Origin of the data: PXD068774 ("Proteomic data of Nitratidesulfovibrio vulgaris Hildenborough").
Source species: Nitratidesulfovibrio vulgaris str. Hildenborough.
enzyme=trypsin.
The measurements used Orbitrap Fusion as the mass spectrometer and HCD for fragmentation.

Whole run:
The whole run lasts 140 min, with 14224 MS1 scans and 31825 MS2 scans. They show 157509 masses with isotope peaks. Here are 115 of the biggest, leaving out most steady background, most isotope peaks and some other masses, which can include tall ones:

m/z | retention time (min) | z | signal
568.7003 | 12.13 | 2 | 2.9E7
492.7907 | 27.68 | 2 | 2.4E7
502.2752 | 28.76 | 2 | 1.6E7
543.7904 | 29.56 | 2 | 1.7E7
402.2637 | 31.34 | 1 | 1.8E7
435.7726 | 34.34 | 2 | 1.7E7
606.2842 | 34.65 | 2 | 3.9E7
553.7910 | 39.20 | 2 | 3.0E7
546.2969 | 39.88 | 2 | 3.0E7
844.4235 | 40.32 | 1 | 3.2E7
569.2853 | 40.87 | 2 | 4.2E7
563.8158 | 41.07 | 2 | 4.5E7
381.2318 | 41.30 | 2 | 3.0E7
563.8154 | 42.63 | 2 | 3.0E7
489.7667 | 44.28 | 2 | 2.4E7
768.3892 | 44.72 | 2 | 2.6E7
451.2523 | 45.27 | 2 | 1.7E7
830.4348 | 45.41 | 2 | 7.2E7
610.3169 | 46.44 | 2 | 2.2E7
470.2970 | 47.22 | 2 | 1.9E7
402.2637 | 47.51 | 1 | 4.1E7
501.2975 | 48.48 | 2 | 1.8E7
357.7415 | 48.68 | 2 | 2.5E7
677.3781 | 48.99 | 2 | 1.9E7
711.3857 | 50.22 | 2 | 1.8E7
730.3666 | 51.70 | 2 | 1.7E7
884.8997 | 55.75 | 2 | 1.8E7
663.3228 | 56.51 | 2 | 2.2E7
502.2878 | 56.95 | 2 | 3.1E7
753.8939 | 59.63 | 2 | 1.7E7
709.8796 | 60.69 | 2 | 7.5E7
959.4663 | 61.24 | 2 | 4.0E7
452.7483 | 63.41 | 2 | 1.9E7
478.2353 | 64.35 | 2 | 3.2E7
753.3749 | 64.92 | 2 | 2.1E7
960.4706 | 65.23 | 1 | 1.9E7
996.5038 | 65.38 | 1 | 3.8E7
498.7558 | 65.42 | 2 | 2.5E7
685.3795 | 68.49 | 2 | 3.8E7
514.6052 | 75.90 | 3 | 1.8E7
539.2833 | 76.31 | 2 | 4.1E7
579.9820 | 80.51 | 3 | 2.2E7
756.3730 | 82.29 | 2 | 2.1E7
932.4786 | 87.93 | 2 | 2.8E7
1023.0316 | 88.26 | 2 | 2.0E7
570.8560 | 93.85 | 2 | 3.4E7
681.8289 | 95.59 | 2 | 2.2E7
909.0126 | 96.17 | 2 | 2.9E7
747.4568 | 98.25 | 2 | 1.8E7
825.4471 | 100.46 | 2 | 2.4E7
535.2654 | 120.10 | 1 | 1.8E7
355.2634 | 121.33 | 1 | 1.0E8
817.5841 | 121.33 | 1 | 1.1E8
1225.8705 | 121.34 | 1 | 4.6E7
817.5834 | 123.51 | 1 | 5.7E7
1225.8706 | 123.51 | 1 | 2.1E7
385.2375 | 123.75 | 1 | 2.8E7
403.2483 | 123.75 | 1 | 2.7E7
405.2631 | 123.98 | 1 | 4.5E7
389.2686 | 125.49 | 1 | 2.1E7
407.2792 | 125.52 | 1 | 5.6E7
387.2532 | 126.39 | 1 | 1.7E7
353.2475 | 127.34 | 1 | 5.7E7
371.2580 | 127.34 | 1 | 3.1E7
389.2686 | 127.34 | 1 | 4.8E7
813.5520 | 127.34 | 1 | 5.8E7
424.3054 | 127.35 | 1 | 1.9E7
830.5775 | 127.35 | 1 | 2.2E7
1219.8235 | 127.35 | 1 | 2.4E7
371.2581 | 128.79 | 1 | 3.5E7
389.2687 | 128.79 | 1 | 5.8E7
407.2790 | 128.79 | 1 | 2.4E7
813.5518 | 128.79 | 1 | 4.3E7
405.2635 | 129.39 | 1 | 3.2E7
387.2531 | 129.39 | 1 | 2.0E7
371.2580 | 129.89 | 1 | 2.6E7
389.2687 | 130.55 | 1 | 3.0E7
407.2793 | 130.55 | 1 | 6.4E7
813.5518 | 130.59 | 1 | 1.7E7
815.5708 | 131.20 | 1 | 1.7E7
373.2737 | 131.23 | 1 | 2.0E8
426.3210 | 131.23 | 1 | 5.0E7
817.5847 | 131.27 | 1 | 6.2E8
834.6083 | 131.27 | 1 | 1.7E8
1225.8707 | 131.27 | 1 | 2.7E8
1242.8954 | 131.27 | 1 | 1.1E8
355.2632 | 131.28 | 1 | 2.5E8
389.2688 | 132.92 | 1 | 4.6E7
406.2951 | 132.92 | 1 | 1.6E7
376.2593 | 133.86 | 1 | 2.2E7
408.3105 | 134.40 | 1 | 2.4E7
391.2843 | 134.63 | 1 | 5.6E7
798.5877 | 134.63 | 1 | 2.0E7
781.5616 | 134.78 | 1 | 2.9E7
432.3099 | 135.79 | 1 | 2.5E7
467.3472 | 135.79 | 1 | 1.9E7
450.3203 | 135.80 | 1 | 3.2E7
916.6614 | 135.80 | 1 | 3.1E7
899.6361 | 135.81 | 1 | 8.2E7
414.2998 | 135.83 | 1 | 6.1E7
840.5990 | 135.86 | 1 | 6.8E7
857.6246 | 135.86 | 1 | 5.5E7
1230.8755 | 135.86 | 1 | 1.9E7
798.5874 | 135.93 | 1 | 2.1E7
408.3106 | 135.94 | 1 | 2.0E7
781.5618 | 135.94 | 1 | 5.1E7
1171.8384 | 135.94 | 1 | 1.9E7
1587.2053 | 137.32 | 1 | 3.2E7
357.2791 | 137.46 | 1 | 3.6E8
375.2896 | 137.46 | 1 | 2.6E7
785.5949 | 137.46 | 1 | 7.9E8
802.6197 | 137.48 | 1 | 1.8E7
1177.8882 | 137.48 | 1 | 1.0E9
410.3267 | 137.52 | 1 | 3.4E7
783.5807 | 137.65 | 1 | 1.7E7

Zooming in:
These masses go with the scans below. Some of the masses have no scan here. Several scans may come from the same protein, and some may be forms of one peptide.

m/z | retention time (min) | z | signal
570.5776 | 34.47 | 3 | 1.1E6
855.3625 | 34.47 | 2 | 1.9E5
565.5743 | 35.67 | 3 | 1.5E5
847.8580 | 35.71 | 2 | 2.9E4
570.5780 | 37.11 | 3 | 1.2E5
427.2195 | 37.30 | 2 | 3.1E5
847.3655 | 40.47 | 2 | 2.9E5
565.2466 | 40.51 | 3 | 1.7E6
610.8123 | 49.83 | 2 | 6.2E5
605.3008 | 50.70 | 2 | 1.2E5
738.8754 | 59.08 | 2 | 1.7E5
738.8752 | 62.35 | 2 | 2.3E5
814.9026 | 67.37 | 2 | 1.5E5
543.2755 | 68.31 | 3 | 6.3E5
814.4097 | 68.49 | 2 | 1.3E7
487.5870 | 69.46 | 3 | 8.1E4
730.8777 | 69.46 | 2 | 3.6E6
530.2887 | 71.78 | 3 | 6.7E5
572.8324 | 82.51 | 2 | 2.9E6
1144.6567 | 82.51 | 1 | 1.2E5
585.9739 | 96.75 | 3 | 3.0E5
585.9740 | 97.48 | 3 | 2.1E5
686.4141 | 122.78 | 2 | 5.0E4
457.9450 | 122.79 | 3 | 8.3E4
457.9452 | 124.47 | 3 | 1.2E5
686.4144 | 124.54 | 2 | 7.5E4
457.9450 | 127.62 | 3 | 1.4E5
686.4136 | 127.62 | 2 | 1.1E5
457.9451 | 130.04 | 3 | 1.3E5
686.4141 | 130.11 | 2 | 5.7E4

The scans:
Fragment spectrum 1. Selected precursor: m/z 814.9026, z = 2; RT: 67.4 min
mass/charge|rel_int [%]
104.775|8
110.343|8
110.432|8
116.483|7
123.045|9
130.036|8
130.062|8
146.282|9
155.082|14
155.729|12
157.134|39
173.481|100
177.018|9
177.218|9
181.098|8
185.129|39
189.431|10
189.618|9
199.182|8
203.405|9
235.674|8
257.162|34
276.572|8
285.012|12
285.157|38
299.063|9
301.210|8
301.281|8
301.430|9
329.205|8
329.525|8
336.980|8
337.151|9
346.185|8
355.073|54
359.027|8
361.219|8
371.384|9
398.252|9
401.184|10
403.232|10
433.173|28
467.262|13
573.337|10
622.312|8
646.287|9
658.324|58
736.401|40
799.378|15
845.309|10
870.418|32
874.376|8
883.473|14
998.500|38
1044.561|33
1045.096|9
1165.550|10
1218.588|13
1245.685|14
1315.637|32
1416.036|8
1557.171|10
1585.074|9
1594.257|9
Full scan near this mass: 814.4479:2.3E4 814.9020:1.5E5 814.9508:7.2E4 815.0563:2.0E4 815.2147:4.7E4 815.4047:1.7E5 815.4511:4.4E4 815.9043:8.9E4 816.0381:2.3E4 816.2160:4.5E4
Peptide call: AIEPGYN[Deamidated]FYGINAAK - very high
Source protein: Uncharacterized protein (DVU_0133, Q72FT0)
Fragment annotation:
403.232	y4
573.337	y6
736.401	y7
883.473	y8
998.500	y9
1218.588	y11
1315.637	y12
658.324	y12++
185.129	b2
157.134	a2
285.157	int GIN
433.173	int PGYN[Deamidated]

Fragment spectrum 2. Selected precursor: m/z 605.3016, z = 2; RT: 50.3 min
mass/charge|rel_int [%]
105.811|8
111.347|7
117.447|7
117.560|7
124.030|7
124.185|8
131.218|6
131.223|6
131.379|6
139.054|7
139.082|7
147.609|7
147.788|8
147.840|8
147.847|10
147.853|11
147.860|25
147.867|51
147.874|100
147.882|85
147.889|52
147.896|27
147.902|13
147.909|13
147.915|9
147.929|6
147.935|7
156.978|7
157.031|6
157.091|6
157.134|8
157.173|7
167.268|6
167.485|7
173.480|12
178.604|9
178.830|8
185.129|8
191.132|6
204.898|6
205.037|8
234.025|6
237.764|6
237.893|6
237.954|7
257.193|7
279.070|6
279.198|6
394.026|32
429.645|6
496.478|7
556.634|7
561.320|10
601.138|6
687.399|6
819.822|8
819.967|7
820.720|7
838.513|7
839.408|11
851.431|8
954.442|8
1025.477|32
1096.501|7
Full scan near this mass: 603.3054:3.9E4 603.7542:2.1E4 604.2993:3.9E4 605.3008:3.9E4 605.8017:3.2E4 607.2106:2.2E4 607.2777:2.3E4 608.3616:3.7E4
Peptide call: IAADYDLIC[Carbamidomethyl]R - high
Source protein: Glycosyl transferase, group 2 family protein (DVUA0080, Q72WK9)
Fragment annotation:
561.320	y4
839.408	y6
954.442	y7
1025.477	y8
1096.501	y9
185.129	b2
157.134	a2

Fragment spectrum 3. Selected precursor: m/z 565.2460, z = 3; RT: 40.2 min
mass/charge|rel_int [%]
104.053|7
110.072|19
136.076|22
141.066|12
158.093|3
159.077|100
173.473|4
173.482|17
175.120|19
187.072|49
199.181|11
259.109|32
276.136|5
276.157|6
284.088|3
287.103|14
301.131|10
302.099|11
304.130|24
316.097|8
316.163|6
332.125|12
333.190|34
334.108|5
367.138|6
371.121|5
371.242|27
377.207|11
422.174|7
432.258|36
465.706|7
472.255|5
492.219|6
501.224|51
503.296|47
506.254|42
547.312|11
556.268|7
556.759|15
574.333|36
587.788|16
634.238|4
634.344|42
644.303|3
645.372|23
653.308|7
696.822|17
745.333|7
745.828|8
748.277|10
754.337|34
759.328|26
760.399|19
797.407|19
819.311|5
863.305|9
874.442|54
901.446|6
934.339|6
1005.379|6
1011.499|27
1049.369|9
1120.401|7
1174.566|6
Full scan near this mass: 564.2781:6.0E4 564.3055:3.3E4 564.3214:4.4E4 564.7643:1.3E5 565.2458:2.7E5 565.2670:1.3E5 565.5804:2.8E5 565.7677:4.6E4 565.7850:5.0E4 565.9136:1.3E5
Peptide call: DADSMYHNDAAAVSAR - very high
Source protein: Uncharacterized protein (DVU_0133, Q72FT0)
Fragment annotation:
175.120	y1
333.190	y3
432.258	y4
503.296	y5
574.333	y6
645.372	y7
760.399	y8
874.442	y9
1011.499	y10
506.254	y10++
1174.566	y11
587.788	y11++
653.308	y12++
696.822	y13++
754.337	y14++
187.072	b2
302.099	b3
934.339	b8
1049.369	b9
1120.401	b10
158.093	y1-NH3
316.163	y3-NH3
644.303	y12-H2O++
745.333	y14-H2O++
745.828	y14-NH3++
284.088	b3-H2O
371.121	b4-H2O
159.077	a2
301.131	int YH
316.097	int DSM-H2O
334.108	int DSM
367.138	int HND
104.053	Imm-M
110.072	Imm-H
136.076	Imm-Y

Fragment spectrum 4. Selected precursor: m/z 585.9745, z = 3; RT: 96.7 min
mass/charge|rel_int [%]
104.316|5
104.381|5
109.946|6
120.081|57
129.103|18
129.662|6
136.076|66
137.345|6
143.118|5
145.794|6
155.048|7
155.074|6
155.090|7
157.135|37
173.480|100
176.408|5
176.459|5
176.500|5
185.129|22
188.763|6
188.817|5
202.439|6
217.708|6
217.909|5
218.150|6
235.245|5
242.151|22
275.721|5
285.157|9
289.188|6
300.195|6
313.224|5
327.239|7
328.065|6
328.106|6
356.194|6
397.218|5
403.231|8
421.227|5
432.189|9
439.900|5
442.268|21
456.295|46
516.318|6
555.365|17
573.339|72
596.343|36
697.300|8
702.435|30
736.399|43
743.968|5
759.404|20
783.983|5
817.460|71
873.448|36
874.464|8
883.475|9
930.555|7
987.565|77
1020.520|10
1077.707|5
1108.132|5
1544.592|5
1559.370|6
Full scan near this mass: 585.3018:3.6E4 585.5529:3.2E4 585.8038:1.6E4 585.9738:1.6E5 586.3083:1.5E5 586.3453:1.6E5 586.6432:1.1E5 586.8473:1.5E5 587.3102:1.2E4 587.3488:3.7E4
Relative to scan 1, this peptide measures about 127.11 Da heavier. Recurring here: that scan's y4, y6, y7 and y8.
Peptide call: KAIEPGYNFYGINAAK - very high
Source protein: Uncharacterized protein (DVU_0133, Q72FT0)
Fragment annotation:
218.150	y2
289.188	y3
403.231	y4
516.318	y5
573.339	y6
736.399	y7
883.475	y8
313.224	b3
442.268	b4
596.343	b6
759.404	b7
873.448	b8
1020.520	b9
129.103	y1-H2O
285.157	int GIN
356.194	int GINA
432.189	int PGYN
120.081	Imm-F
136.076	Imm-Y
Probably co-isolated: ALGLDFVPLAR [z=2] - b2 185.129, b3 242.151, y4 456.295, y5 555.365, y6 702.435, y7 817.460, y9 987.565

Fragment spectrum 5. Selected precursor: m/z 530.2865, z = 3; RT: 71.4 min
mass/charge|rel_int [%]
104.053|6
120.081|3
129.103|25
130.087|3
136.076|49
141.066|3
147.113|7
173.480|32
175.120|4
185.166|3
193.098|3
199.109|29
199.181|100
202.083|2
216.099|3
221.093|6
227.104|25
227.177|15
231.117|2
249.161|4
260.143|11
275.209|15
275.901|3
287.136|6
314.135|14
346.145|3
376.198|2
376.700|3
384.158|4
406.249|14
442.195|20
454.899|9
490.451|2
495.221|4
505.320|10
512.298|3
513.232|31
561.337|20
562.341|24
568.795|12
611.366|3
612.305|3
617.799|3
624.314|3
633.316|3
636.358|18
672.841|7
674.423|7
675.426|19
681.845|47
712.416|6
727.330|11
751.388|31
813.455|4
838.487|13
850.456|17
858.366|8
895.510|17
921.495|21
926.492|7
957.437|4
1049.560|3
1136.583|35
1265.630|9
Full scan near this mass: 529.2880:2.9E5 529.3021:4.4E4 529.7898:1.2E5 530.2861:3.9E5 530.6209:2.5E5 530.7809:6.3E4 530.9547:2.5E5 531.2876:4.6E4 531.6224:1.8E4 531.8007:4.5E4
Peptide call: LIPESQAVDMVMKK - very high
Source protein: Uncharacterized protein (DVU_0133, Q72FT0)
Fragment annotation:
147.113	y1
275.209	y2
406.249	y3
505.320	y4
636.358	y5
751.388	y6
376.198	y6++
850.456	y7
921.495	y8
1049.560	y9
1136.583	y10
568.795	y10++
1265.630	y11
633.316	y11++
681.845	y12++
454.899	y12+++
227.177	b2
129.103	y1-H2O
130.087	y1-NH3
624.314	y11-H2O++
672.841	y12-H2O++
199.181	a2
199.109	int PE-CO
216.099	int SQ
227.104	int PE
231.117	int MV
260.143	int MK
287.136	int SQA
314.135	int PES
346.145	int VDM
442.195	int PESQ
513.232	int PESQA
612.305	int PESQAV
104.053	Imm-M

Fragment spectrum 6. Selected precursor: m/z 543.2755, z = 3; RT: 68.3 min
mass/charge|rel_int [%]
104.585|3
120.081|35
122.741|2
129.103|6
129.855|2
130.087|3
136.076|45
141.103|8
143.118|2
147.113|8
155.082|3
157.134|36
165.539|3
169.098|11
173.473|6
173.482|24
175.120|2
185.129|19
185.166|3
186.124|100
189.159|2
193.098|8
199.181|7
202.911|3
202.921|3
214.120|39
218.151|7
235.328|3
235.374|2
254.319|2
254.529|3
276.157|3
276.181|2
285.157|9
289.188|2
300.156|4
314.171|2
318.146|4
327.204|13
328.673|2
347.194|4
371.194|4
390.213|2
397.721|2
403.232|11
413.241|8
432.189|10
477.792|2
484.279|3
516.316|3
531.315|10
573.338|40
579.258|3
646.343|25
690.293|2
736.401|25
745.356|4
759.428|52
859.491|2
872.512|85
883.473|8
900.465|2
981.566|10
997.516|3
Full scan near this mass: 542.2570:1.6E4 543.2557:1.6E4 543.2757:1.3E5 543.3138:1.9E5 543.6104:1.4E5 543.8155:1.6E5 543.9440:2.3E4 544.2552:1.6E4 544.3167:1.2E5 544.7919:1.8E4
Against scan 1, this peptide measures about 0.99 Da lighter. Shared peaks include that scan's b2, y4, y6, y7 and y8. Shifted by that mass: scan 1's y9 to 997.516.
Peptide call: AIEPGYNFYGINAAK - very high
Source protein: Uncharacterized protein (DVU_0133, Q72FT0)
Fragment annotation:
147.113	y1
218.151	y2
289.188	y3
403.232	y4
516.316	y5
573.338	y6
736.401	y7
883.473	y8
997.516	y9
185.129	b2
314.171	b3
745.356	b7
129.103	y1-H2O
130.087	y1-NH3
157.134	a2
285.157	int GIN
318.146	int PGY
432.189	int PGYN
579.258	int PGYNF
120.081	Imm-F
136.076	Imm-Y
Probably co-isolated: NVIIDALAEK [z=2] - b2 214.120, y2 276.157, b3 327.204, y3 347.194, y5 531.315, y6 646.343, y7 759.428, y8 872.512

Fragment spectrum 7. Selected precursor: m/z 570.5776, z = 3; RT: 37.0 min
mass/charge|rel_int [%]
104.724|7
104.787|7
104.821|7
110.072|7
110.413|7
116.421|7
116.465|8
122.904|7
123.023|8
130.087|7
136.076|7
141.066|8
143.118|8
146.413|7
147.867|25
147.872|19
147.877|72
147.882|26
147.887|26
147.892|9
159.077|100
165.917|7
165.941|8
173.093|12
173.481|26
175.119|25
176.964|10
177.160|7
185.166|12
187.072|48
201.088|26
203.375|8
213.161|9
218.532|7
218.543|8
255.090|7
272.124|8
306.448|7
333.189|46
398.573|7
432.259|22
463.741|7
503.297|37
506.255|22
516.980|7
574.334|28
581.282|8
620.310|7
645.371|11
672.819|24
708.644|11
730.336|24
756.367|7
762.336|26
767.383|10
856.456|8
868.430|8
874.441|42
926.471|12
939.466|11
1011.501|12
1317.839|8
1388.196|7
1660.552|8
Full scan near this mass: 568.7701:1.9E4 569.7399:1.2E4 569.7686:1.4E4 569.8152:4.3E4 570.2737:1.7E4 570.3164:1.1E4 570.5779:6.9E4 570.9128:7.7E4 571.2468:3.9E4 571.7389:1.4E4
Compared with scan 3, this peptide measures about 15.99 Da heavier. Shared peaks include scan 3's y3, y4, y5, y6, y7, y9, y10 and y10++. Shifted by that mass, divided by the ion's charge: scan 3's y14++ to 762.336.
Peptide call: DADSM[Oxidation]YHNDAAAVSAR - very high
Source protein: Uncharacterized protein (DVU_0133, Q72FT0)
Fragment annotation:
175.119	y1
333.189	y3
432.259	y4
503.297	y5
574.334	y6
645.371	y7
874.441	y9
1011.501	y10
506.255	y10++
762.336	y14++
187.072	b2
730.336	y14-CH4SO++
159.077	a2
110.072	Imm-H
136.076	Imm-Y

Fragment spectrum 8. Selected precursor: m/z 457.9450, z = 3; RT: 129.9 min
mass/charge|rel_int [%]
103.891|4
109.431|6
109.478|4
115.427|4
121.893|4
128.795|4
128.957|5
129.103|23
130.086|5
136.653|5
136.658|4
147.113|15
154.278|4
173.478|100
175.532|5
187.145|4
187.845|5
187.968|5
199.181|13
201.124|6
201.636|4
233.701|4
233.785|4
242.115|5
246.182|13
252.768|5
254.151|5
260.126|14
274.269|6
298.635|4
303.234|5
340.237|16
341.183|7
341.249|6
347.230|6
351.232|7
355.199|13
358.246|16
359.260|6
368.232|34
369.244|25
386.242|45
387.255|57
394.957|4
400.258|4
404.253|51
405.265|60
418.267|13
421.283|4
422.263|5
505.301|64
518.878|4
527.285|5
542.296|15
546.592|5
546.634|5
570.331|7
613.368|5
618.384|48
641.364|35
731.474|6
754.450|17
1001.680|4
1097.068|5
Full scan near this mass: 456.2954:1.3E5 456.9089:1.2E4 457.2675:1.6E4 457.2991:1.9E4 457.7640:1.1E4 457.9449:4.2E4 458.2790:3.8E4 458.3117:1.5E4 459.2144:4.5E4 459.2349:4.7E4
Peptide call: VKGDLGALLSATVK - very high
Source protein: Uncharacterized protein (DVU_0133, Q72FT0)
Fragment annotation:
147.113	y1
246.182	y2
347.230	y3
418.267	y4
505.301	y5
618.384	y6
731.474	y7
570.331	b6
641.364	b7
754.450	b8
613.368	b13++
129.103	y1-H2O
130.086	y1-NH3
400.258	y4-H2O
201.124	y4-NH3++
242.115	int SAT-H2O
260.126	int SAT

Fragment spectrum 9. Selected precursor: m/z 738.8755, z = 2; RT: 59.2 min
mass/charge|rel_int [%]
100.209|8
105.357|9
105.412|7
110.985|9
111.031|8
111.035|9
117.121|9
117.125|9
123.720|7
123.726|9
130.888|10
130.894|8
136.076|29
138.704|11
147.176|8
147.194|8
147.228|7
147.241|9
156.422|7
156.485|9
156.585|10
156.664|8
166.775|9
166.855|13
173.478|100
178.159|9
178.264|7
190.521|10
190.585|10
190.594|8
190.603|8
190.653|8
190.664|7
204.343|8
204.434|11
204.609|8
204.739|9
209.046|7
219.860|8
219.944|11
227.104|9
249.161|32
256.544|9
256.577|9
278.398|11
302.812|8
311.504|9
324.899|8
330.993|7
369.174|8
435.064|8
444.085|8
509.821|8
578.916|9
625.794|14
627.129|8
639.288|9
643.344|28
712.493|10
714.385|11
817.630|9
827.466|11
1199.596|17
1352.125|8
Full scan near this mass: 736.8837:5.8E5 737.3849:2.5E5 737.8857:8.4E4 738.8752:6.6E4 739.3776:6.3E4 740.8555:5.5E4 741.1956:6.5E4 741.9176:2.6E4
Peptide call: LIPESQAVDMVM[Oxidation]K - very low; or LIPESQAVDM[Oxidation]VMK - very low; or YLGGEELAPEEIR selected as M+1 - very low
Source protein: Uncharacterized protein (DVU_0133, Q72FT0), if the peptide is right
Fragment annotation (first sequence):
639.288	y5
625.794	y11++

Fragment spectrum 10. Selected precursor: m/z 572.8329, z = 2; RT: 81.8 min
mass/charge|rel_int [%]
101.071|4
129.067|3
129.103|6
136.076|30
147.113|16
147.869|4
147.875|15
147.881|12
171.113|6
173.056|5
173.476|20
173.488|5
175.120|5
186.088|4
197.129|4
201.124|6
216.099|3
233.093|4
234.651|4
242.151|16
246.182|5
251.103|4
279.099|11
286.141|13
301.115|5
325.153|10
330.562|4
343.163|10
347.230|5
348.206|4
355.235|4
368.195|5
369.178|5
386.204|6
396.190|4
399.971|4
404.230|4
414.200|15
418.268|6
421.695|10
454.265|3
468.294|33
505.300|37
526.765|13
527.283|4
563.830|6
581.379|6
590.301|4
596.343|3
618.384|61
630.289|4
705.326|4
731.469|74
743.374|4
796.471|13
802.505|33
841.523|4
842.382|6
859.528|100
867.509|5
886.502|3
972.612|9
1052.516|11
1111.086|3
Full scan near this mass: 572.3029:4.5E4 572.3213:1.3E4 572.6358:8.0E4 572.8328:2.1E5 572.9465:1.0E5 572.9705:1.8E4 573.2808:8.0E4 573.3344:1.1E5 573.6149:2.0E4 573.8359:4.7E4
Relative to scan 8, this peptide measures about 227.16 Da lighter. The peaks in common include that scan's y1, y2, y3, y4, y5, y6 and y7. Shifted by that mass: that scan's b6 to 343.163 (b4 here), b7 to 414.200 (b5 here), b8 to 527.283 (b6 here).
Peptide call: GDLGALLSATVK - very high
Source protein: Uncharacterized protein (DVU_0133, Q72FT0)
Fragment annotation:
147.113	y1
246.182	y2
347.230	y3
418.268	y4
505.300	y5
618.384	y6
731.469	y7
802.505	y8
859.528	y9
972.612	y10
173.056	b2
286.141	b3
343.163	b4
414.200	b5
527.283	b6
129.103	y1-H2O
841.523	y9-H2O
325.153	b4-H2O
396.190	b5-H2O
386.204	a5
563.830	parent-H2O++
101.071	int GA-CO
129.067	int GA
171.113	int LG
201.124	int LS
242.151	int LGA
355.235	int LGAL

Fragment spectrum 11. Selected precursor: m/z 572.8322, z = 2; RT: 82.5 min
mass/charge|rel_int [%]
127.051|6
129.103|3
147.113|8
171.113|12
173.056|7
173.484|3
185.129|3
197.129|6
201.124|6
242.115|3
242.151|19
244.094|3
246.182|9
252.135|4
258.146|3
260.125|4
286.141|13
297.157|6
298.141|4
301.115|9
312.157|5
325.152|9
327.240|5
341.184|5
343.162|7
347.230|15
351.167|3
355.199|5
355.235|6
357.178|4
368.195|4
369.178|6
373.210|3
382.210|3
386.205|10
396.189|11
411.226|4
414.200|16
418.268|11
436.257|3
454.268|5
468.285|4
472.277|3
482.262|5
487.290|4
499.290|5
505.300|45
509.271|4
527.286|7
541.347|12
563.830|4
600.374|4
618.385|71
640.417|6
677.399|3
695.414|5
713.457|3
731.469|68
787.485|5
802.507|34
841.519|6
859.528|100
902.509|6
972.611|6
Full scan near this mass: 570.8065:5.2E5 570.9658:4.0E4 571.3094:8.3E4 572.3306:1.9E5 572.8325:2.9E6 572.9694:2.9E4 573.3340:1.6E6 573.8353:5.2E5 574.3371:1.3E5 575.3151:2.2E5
Same precursor as scan 10. Recurring here: that scan's y3, y4, y5, y6, y7, y8, y9 and y10.
Peptide call: GDLGALLSATVK - very high
Source protein: Uncharacterized protein (DVU_0133, Q72FT0)
Fragment annotation:
147.113	y1
246.182	y2
347.230	y3
418.268	y4
505.300	y5
618.385	y6
731.469	y7
802.507	y8
859.528	y9
972.611	y10
173.056	b2
286.141	b3
343.162	b4
414.200	b5
527.286	b6
129.103	y1-H2O
487.290	y5-H2O
600.374	y6-H2O
713.457	y7-H2O
841.519	y9-H2O
325.152	b4-H2O
396.189	b5-H2O
509.271	b6-H2O
258.146	a3
386.205	a5
499.290	a6
563.830	parent-H2O++
171.113	int LG
185.129	int AL
201.124	int LS
242.115	int SAT-H2O
242.151	int LGA
260.125	int SAT
355.235	int LGAL
357.178	int DLGA
373.210	int LSAT

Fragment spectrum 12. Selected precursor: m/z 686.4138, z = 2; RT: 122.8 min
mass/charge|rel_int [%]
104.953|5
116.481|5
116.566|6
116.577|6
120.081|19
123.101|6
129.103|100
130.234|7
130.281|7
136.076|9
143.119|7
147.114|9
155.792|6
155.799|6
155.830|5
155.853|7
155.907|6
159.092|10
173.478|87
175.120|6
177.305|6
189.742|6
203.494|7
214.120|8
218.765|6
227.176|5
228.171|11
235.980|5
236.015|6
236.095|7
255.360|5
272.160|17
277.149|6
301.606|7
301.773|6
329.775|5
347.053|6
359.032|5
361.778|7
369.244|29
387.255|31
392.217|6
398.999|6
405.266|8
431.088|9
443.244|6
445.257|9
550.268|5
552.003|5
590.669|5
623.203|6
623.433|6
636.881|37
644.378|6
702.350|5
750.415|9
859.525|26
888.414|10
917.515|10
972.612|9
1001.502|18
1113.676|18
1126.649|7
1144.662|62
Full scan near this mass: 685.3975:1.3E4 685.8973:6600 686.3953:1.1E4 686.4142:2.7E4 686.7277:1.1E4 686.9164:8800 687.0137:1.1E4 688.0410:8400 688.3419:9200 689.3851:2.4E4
Relative to scan 10, the neutral mass is about 227.16 Da heavier. Recurring here: scan 10's y1, y9 and y10.
Peptide call: VKGDLGALLSATVK - high
Source protein: Uncharacterized protein (DVU_0133, Q72FT0)
Fragment annotation:
147.114	y1
859.525	y9
972.612	y10
1144.662	y12
636.881	y13++
228.171	b2
1126.649	b12
129.103	y1-H2O
272.160	int LSA

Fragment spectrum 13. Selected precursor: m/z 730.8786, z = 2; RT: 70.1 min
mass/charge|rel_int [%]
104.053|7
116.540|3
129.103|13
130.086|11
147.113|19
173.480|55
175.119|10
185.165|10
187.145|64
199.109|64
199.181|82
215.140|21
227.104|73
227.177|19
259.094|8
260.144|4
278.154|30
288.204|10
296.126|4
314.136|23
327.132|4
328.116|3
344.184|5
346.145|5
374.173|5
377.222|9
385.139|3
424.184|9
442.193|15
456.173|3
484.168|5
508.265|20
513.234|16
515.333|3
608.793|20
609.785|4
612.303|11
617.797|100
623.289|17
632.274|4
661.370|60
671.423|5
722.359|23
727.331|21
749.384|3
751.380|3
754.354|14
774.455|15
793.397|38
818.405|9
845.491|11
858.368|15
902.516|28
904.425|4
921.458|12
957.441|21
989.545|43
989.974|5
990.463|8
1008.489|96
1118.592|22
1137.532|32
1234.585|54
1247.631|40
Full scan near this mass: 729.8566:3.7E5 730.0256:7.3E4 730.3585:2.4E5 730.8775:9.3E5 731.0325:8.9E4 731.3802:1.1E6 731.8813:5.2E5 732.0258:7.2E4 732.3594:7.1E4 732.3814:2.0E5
Relative to scan 5, the neutral mass is about 128.10 Da lighter. The peaks in common include scan 5's b2 and y1. Moved by the same mass: scan 5's y3 to 278.154 (y2 here), y4 to 377.222 (y3 here), y5 to 508.265 (y4 here), y6 to 623.289 (y5 here), y7 to 722.359 (y6 here).
Peptide call: LIPESQAVDMVMK - very high
Source protein: Uncharacterized protein (DVU_0133, Q72FT0)
Fragment annotation:
147.113	y1
278.154	y2
377.222	y3
508.265	y4
623.289	y5
722.359	y6
793.397	y7
921.458	y8
1008.489	y9
1137.532	y10
1234.585	y11
617.797	y11++
227.177	b2
129.103	y1-H2O
130.086	y1-NH3
260.144	y2-H2O
904.425	y8-NH3
608.793	y11-H2O++
199.181	a2
199.109	int PE-CO
227.104	int PE
296.126	int PES-H2O
314.136	int PES
346.145	int VDM
442.193	int PESQ
513.234	int PESQA
612.303	int PESQAV
104.053	Imm-M

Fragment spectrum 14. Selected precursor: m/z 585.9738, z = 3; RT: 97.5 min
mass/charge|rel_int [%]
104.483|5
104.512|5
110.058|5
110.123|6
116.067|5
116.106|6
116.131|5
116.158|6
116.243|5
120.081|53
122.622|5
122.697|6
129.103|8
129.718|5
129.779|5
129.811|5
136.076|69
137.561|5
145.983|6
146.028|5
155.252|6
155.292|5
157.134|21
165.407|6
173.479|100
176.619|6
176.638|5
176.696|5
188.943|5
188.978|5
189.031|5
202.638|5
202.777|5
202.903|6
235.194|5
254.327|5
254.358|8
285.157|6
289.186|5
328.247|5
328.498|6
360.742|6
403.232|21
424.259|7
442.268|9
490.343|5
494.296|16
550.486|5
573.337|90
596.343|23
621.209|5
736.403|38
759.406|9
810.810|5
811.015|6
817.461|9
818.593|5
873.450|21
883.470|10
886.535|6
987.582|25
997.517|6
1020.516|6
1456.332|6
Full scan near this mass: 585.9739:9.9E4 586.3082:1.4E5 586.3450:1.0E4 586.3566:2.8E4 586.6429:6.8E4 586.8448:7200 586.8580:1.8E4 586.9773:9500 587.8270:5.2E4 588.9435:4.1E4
Same precursor as scan 4. The peaks in common include that scan's b7, b8, b9, y3, y4, y6, y7 and y8.
Peptide call: KAIEPGYNFYGINAAK - very high
Source protein: Uncharacterized protein (DVU_0133, Q72FT0)
Fragment annotation:
289.186	y3
403.232	y4
573.337	y6
736.403	y7
883.470	y8
997.517	y9
442.268	b4
596.343	b6
759.406	b7
873.450	b8
1020.516	b9
129.103	y1-H2O
424.259	b4-H2O
285.157	int GIN
120.081	Imm-F
136.076	Imm-Y

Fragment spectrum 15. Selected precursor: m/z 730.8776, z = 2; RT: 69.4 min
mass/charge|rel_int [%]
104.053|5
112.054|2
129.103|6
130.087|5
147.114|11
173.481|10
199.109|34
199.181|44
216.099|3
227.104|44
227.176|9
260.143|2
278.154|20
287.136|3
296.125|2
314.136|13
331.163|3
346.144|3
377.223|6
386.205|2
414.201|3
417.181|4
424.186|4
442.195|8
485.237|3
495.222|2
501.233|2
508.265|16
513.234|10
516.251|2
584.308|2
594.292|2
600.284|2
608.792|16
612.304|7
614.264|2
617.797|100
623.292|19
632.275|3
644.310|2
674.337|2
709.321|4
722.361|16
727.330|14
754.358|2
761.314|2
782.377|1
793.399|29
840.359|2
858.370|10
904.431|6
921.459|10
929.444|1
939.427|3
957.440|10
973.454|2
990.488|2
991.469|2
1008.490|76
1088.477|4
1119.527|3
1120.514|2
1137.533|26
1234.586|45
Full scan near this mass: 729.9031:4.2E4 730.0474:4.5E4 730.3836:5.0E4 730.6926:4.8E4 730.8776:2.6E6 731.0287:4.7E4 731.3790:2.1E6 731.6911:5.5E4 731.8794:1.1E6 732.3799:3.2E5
The same precursor as scan 13. Recurring here: scan 13's y5, y6, y7, y8, y9, y10, y11 and y11++.
Peptide call: LIPESQAVDMVMK - very high
Source protein: Uncharacterized protein (DVU_0133, Q72FT0)
Fragment annotation:
147.114	y1
278.154	y2
377.223	y3
508.265	y4
623.292	y5
722.361	y6
793.399	y7
921.459	y8
1008.490	y9
1137.533	y10
1234.586	y11
617.797	y11++
674.337	y12++
227.176	b2
129.103	y1-H2O
130.087	y1-NH3
260.143	y2-H2O
904.431	y8-NH3
990.488	y9-H2O
991.469	y9-NH3
1119.527	y10-H2O
1120.514	y10-NH3
608.792	y11-H2O++
199.181	a2
199.109	int PE-CO
216.099	int SQ
227.104	int PE
287.136	int SQA
296.125	int PES-H2O
314.136	int PES
346.144	int VDM
386.205	int SQAV
414.201	int QAVD
417.181	int AVDM
442.195	int PESQ
513.234	int PESQA
612.304	int PESQAV
104.053	Imm-M

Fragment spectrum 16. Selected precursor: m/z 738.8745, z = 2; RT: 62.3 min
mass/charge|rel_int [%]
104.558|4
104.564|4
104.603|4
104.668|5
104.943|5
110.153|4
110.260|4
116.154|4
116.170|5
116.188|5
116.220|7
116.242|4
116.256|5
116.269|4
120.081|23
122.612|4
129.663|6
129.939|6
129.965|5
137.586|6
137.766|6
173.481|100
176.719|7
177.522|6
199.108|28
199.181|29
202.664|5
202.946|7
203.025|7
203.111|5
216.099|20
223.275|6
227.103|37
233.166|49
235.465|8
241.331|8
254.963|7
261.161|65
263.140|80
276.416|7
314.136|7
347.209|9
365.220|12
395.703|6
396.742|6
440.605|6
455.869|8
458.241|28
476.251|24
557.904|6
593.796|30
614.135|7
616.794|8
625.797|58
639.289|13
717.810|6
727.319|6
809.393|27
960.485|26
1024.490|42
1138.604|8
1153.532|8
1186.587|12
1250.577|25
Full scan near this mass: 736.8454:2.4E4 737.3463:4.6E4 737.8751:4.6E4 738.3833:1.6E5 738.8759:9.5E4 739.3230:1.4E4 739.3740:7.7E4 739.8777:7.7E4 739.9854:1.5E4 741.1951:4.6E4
Peptide call: LIPESQAVDMVM[Oxidation]K - low; or LIPESQAVDM[Oxidation]VMK - low
The doubt is over which residue is modified.
Source protein: Uncharacterized protein (DVU_0133, Q72FT0)
Fragment annotation (first sequence):
639.289	y5
809.393	y7
1024.490	y9
1153.532	y10
1250.577	y11
625.797	y11++
960.485	y9-CH4SO
1186.587	y11-CH4SO
593.796	y11-CH4SO++
616.794	y11-H2O++
199.181	a2
314.136	int PES

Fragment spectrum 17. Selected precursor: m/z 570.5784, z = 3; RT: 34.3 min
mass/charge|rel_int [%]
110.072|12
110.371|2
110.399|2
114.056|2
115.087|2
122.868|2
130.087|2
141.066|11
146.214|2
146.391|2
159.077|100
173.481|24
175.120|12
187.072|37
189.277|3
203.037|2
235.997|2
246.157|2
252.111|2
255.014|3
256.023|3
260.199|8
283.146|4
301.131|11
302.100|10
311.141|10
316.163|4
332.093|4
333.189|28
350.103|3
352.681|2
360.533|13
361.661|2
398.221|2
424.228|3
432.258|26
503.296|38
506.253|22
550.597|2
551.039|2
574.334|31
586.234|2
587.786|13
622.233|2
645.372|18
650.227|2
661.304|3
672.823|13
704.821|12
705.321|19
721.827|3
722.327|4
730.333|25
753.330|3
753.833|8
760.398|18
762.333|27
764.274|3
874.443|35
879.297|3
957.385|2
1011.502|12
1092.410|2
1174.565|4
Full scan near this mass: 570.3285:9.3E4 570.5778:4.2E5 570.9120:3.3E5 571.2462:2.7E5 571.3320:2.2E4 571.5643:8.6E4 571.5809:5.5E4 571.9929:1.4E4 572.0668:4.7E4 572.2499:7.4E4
Same precursor as scan 7, but 3 min earlier. Shared peaks include that scan's y4, y5, y6, y7, y9, y10, y10++ and y14++.
Peptide call: DADSM[Oxidation]YHNDAAAVSAR - very high
Source protein: Uncharacterized protein (DVU_0133, Q72FT0)
Fragment annotation:
175.120	y1
246.157	y2
333.189	y3
432.258	y4
503.296	y5
574.334	y6
645.372	y7
760.398	y8
874.443	y9
1011.502	y10
506.253	y10++
1174.565	y11
587.786	y11++
661.304	y12++
704.821	y13++
762.333	y14++
187.072	b2
302.100	b3
316.163	y3-NH3
672.823	y13-CH4SO++
730.333	y14-CH4SO++
753.330	y14-H2O++
159.077	a2
252.111	int HN
301.131	int YH
332.093	int DSM[Oxidation]-H2O
350.103	int DSM[Oxidation]
110.072	Imm-H
705.321	y13++ iso1

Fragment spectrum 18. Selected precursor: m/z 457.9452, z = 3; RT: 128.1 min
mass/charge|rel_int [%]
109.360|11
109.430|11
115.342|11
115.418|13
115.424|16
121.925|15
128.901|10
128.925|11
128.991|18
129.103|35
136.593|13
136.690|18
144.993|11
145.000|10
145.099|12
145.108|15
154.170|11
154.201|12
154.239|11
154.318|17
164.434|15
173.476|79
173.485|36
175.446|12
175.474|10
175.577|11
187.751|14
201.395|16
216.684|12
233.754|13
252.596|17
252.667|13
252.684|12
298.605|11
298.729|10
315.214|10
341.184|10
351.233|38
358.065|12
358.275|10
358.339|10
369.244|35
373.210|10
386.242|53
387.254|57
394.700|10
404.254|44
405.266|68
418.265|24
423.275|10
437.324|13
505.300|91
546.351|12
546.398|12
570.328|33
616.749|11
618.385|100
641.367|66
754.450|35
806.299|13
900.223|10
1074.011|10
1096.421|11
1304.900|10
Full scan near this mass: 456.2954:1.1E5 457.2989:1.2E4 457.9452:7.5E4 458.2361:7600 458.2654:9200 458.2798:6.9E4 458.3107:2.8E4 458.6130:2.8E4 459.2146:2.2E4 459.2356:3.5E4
The same precursor as scan 8, but 2 min earlier. Shared peaks include that scan's b6, b7, b8, y4, y5 and y6.
Peptide call: VKGDLGALLSATVK - high
Source protein: Uncharacterized protein (DVU_0133, Q72FT0)
Fragment annotation:
418.265	y4
505.300	y5
618.385	y6
570.328	b6
641.367	b7
754.450	b8
129.103	y1-H2O
373.210	int LSAT

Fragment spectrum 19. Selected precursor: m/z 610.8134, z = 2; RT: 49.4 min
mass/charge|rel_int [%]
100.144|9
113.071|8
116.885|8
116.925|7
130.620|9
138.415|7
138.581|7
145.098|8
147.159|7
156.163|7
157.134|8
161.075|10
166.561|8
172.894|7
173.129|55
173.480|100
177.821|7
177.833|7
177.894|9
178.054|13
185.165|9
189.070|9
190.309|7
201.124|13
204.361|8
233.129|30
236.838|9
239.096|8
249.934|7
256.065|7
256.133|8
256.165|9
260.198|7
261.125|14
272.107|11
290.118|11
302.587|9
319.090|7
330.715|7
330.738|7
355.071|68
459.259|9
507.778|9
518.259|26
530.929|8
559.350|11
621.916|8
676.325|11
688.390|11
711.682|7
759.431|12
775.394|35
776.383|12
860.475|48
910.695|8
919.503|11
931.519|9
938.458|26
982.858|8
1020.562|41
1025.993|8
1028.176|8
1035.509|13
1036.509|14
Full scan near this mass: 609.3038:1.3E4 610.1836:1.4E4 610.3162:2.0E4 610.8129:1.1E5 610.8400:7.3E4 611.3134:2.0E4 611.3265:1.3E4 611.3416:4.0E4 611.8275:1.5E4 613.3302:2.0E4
Peptide call: GMTATAEGEILK - very high
Source protein: Uncharacterized protein (DVU_0133, Q72FT0)
Fragment annotation:
260.198	y2
559.350	y5
688.390	y6
759.431	y7
860.475	y8
931.519	y9
189.070	b2
290.118	b3
507.778	y10-H2O++
272.107	b3-H2O
161.075	a2

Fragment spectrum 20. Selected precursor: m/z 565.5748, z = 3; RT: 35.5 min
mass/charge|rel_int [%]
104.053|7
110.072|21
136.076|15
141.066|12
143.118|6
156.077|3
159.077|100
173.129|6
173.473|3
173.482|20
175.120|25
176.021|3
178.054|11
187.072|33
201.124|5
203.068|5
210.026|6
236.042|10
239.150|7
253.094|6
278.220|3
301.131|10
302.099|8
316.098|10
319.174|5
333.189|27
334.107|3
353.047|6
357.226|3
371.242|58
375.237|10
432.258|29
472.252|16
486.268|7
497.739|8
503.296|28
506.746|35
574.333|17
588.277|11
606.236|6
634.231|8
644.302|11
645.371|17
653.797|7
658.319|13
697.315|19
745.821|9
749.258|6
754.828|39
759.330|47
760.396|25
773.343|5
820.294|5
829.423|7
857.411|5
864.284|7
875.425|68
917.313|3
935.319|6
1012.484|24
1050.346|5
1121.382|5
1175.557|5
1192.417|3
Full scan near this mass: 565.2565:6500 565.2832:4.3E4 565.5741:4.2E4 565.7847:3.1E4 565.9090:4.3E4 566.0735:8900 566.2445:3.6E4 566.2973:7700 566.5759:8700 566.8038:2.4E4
Relative to scan 3, this peptide measures about 0.99 Da heavier. Recurring here: that scan's b3, y1, y3, y4, y5, y6, y7 and y8. Shifted by that mass: that scan's b8 to 935.319, b9 to 1050.346, b10 to 1121.382, y9 to 875.425, y10 to 1012.484.
Peptide call: DADSMYHN[Deamidated]DAAAVSAR - very high
Source protein: Uncharacterized protein (DVU_0133, Q72FT0)
Fragment annotation:
175.120	y1
333.189	y3
432.258	y4
503.296	y5
574.333	y6
645.371	y7
760.396	y8
875.425	y9
1012.484	y10
506.746	y10++
1175.557	y11
588.277	y11++
653.797	y12++
697.315	y13++
754.828	y14++
187.072	b2
302.099	b3
820.294	b7
935.319	b8
1050.346	b9
1121.382	b10
1192.417	b11
486.268	y5-NH3
857.411	y9-H2O
497.739	y10-H2O++
745.821	y14-H2O++
917.313	b8-H2O
159.077	a2
203.068	int DS
253.094	int HN[Deamidated]
301.131	int YH
316.098	int DSM-H2O
334.107	int DSM
104.053	Imm-M
110.072	Imm-H
136.076	Imm-Y

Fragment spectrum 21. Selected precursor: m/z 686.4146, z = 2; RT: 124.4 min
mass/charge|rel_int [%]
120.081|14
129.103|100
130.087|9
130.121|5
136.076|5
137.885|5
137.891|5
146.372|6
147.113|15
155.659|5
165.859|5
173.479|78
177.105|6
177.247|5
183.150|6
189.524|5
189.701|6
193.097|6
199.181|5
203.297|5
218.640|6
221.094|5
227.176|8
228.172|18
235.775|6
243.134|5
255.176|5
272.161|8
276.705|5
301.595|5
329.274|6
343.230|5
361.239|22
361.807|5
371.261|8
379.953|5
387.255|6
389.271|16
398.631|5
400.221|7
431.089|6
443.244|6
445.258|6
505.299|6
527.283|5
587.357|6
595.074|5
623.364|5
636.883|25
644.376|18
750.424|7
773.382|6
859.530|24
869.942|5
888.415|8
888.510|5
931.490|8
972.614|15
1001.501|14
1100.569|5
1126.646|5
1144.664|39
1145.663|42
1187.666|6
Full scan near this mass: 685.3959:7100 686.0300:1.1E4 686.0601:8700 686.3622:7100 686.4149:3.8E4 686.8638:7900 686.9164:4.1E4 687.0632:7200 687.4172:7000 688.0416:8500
Same precursor as scan 12, but 2 min later. Recurring here: that scan's b2, b12, y1, y9, y10, y12 and y13++.
Peptide call: VKGDLGALLSATVK - very high
Source protein: Uncharacterized protein (DVU_0133, Q72FT0)
Fragment annotation:
147.113	y1
505.299	y5
859.530	y9
972.614	y10
1144.664	y12
636.883	y13++
228.172	b2
400.221	b4
1126.646	b12
129.103	y1-H2O
130.087	y1-NH3
272.161	int LSA
1145.663	y12 iso1

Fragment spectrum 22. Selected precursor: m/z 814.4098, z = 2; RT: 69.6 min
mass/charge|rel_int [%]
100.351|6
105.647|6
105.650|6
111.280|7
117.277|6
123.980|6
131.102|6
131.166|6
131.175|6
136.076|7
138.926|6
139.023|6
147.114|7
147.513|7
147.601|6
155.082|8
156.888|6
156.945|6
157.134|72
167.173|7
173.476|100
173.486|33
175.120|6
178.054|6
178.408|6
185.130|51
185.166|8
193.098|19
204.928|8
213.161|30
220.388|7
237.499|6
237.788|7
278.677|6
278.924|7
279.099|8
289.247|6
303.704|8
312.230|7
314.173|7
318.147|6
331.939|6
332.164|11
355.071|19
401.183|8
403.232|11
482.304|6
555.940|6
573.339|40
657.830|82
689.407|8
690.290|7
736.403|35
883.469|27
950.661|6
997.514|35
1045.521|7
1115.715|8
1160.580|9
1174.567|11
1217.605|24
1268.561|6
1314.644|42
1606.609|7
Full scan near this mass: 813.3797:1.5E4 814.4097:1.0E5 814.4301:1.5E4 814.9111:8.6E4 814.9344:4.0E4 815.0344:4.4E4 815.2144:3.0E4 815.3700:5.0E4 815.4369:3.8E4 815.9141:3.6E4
The same neutral mass as scan 6, in a different charge state. Shared peaks include scan 6's b2, b3, y1, y4, y6, y7, y8 and y9.
Peptide call: AIEPGYNFYGINAAK - very high
Source protein: Uncharacterized protein (DVU_0133, Q72FT0)
Fragment annotation:
147.114	y1
403.232	y4
573.339	y6
736.403	y7
883.469	y8
997.514	y9
1160.580	y10
1217.605	y11
1314.644	y12
657.830	y12++
185.130	b2
314.173	b3
157.134	a2
155.082	int PG
318.147	int PGY
136.076	Imm-Y

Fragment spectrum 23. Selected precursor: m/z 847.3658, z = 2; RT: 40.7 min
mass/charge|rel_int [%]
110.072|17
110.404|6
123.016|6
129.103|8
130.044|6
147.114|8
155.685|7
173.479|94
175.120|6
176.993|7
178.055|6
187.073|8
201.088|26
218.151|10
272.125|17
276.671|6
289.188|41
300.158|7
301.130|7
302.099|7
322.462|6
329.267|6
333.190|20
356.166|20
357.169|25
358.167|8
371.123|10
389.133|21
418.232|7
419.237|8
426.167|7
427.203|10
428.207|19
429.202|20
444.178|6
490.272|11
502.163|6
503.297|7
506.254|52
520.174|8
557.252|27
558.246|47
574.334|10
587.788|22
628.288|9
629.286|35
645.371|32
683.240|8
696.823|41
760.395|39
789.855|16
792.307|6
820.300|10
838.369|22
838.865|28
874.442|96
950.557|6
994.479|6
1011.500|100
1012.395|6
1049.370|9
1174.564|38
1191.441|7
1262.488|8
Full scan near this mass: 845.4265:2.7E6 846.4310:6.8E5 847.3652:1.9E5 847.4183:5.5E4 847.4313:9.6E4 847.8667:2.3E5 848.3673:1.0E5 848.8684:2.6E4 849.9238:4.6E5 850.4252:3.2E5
Same neutral mass as scan 3, at another charge. The peaks in common include scan 3's y7, y8, y9, y10, y10++, y11, y11++ and y13++.
Peptide call: DADSMYHNDAAAVSAR - very high
Source protein: Uncharacterized protein (DVU_0133, Q72FT0)
Fragment annotation:
175.120	y1
333.190	y3
503.297	y5
574.334	y6
645.371	y7
760.395	y8
874.442	y9
1011.500	y10
506.254	y10++
1174.564	y11
587.788	y11++
696.823	y13++
789.855	y15++
187.073	b2
302.099	b3
389.133	b4
520.174	b5
683.240	b6
820.300	b7
1049.370	b9
1191.441	b11
1262.488	b12
994.479	y10-NH3
371.123	b4-H2O
502.163	b5-H2O
792.307	a7
838.369	parent-H2O++
838.865	parent-NH3++
301.130	int YH
110.072	Imm-H

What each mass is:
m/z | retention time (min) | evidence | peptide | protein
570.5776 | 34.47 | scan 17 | DADSM[Oxidation]YHNDAAAVSAR | Uncharacterized protein (Q72FT0)
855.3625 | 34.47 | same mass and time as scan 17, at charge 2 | DADSM[Oxidation]YHNDAAAVSAR | Uncharacterized protein (Q72FT0)
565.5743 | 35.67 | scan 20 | DADSMYHN[Deamidated]DAAAVSAR | Uncharacterized protein (Q72FT0)
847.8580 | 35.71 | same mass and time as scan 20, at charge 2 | DADSMYHN[Deamidated]DAAAVSAR | Uncharacterized protein (Q72FT0)
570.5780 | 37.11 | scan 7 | DADSM[Oxidation]YHNDAAAVSAR | Uncharacterized protein (Q72FT0)
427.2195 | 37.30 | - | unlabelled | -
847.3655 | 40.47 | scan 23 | DADSMYHNDAAAVSAR | Uncharacterized protein (Q72FT0)
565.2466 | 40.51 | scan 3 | DADSMYHNDAAAVSAR | Uncharacterized protein (Q72FT0)
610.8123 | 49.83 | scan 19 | GMTATAEGEILK | Uncharacterized protein (Q72FT0)
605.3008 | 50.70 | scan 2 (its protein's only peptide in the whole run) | IAADYDLIC[Carbamidomethyl]R | Glycosyl transferase, group 2 family protein (Q72WK9) (rests on one peptide)
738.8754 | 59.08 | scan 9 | LIPESQAVDMVM[Oxidation]K (only a guess) | Uncharacterized protein (Q72FT0), if the peptide is right
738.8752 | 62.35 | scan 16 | LIPESQAVDMVM[Oxidation]K (site uncertain) | Uncharacterized protein (Q72FT0)
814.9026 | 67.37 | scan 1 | AIEPGYN[Deamidated]FYGINAAK | Uncharacterized protein (Q72FT0)
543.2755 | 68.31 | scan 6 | AIEPGYNFYGINAAK | Uncharacterized protein (Q72FT0)
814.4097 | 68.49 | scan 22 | AIEPGYNFYGINAAK | Uncharacterized protein (Q72FT0)
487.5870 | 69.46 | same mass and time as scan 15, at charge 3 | LIPESQAVDMVMK | Uncharacterized protein (Q72FT0)
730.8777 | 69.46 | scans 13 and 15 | LIPESQAVDMVMK | Uncharacterized protein (Q72FT0)
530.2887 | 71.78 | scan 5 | LIPESQAVDMVMKK | Uncharacterized protein (Q72FT0)
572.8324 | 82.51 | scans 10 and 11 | GDLGALLSATVK | Uncharacterized protein (Q72FT0)
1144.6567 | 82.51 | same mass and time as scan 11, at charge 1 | GDLGALLSATVK | Uncharacterized protein (Q72FT0)
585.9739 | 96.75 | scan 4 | KAIEPGYNFYGINAAK | Uncharacterized protein (Q72FT0)
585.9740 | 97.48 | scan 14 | KAIEPGYNFYGINAAK | Uncharacterized protein (Q72FT0)
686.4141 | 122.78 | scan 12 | VKGDLGALLSATVK | Uncharacterized protein (Q72FT0)
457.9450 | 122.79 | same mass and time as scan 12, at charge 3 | VKGDLGALLSATVK | Uncharacterized protein (Q72FT0)
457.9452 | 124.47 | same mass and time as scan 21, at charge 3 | VKGDLGALLSATVK | Uncharacterized protein (Q72FT0)
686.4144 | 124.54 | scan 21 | VKGDLGALLSATVK | Uncharacterized protein (Q72FT0)
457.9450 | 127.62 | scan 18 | VKGDLGALLSATVK | Uncharacterized protein (Q72FT0)
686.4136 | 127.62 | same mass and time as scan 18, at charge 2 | VKGDLGALLSATVK | Uncharacterized protein (Q72FT0)
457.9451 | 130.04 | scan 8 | VKGDLGALLSATVK | Uncharacterized protein (Q72FT0)
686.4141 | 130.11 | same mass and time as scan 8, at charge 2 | VKGDLGALLSATVK | Uncharacterized protein (Q72FT0)

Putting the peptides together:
- Scans 1, 3, 4, 5, 6, 7, 8, 10, 11, 12, 13, 14, 15, 16, 17, 18, 19, 20, 21, 22 and 23: 8 peptides of Uncharacterized protein (DVU_0133, Q72FT0). These scans cover residues 97-138 and 166-194 of its 240 residues. Scan 9 may belong here too.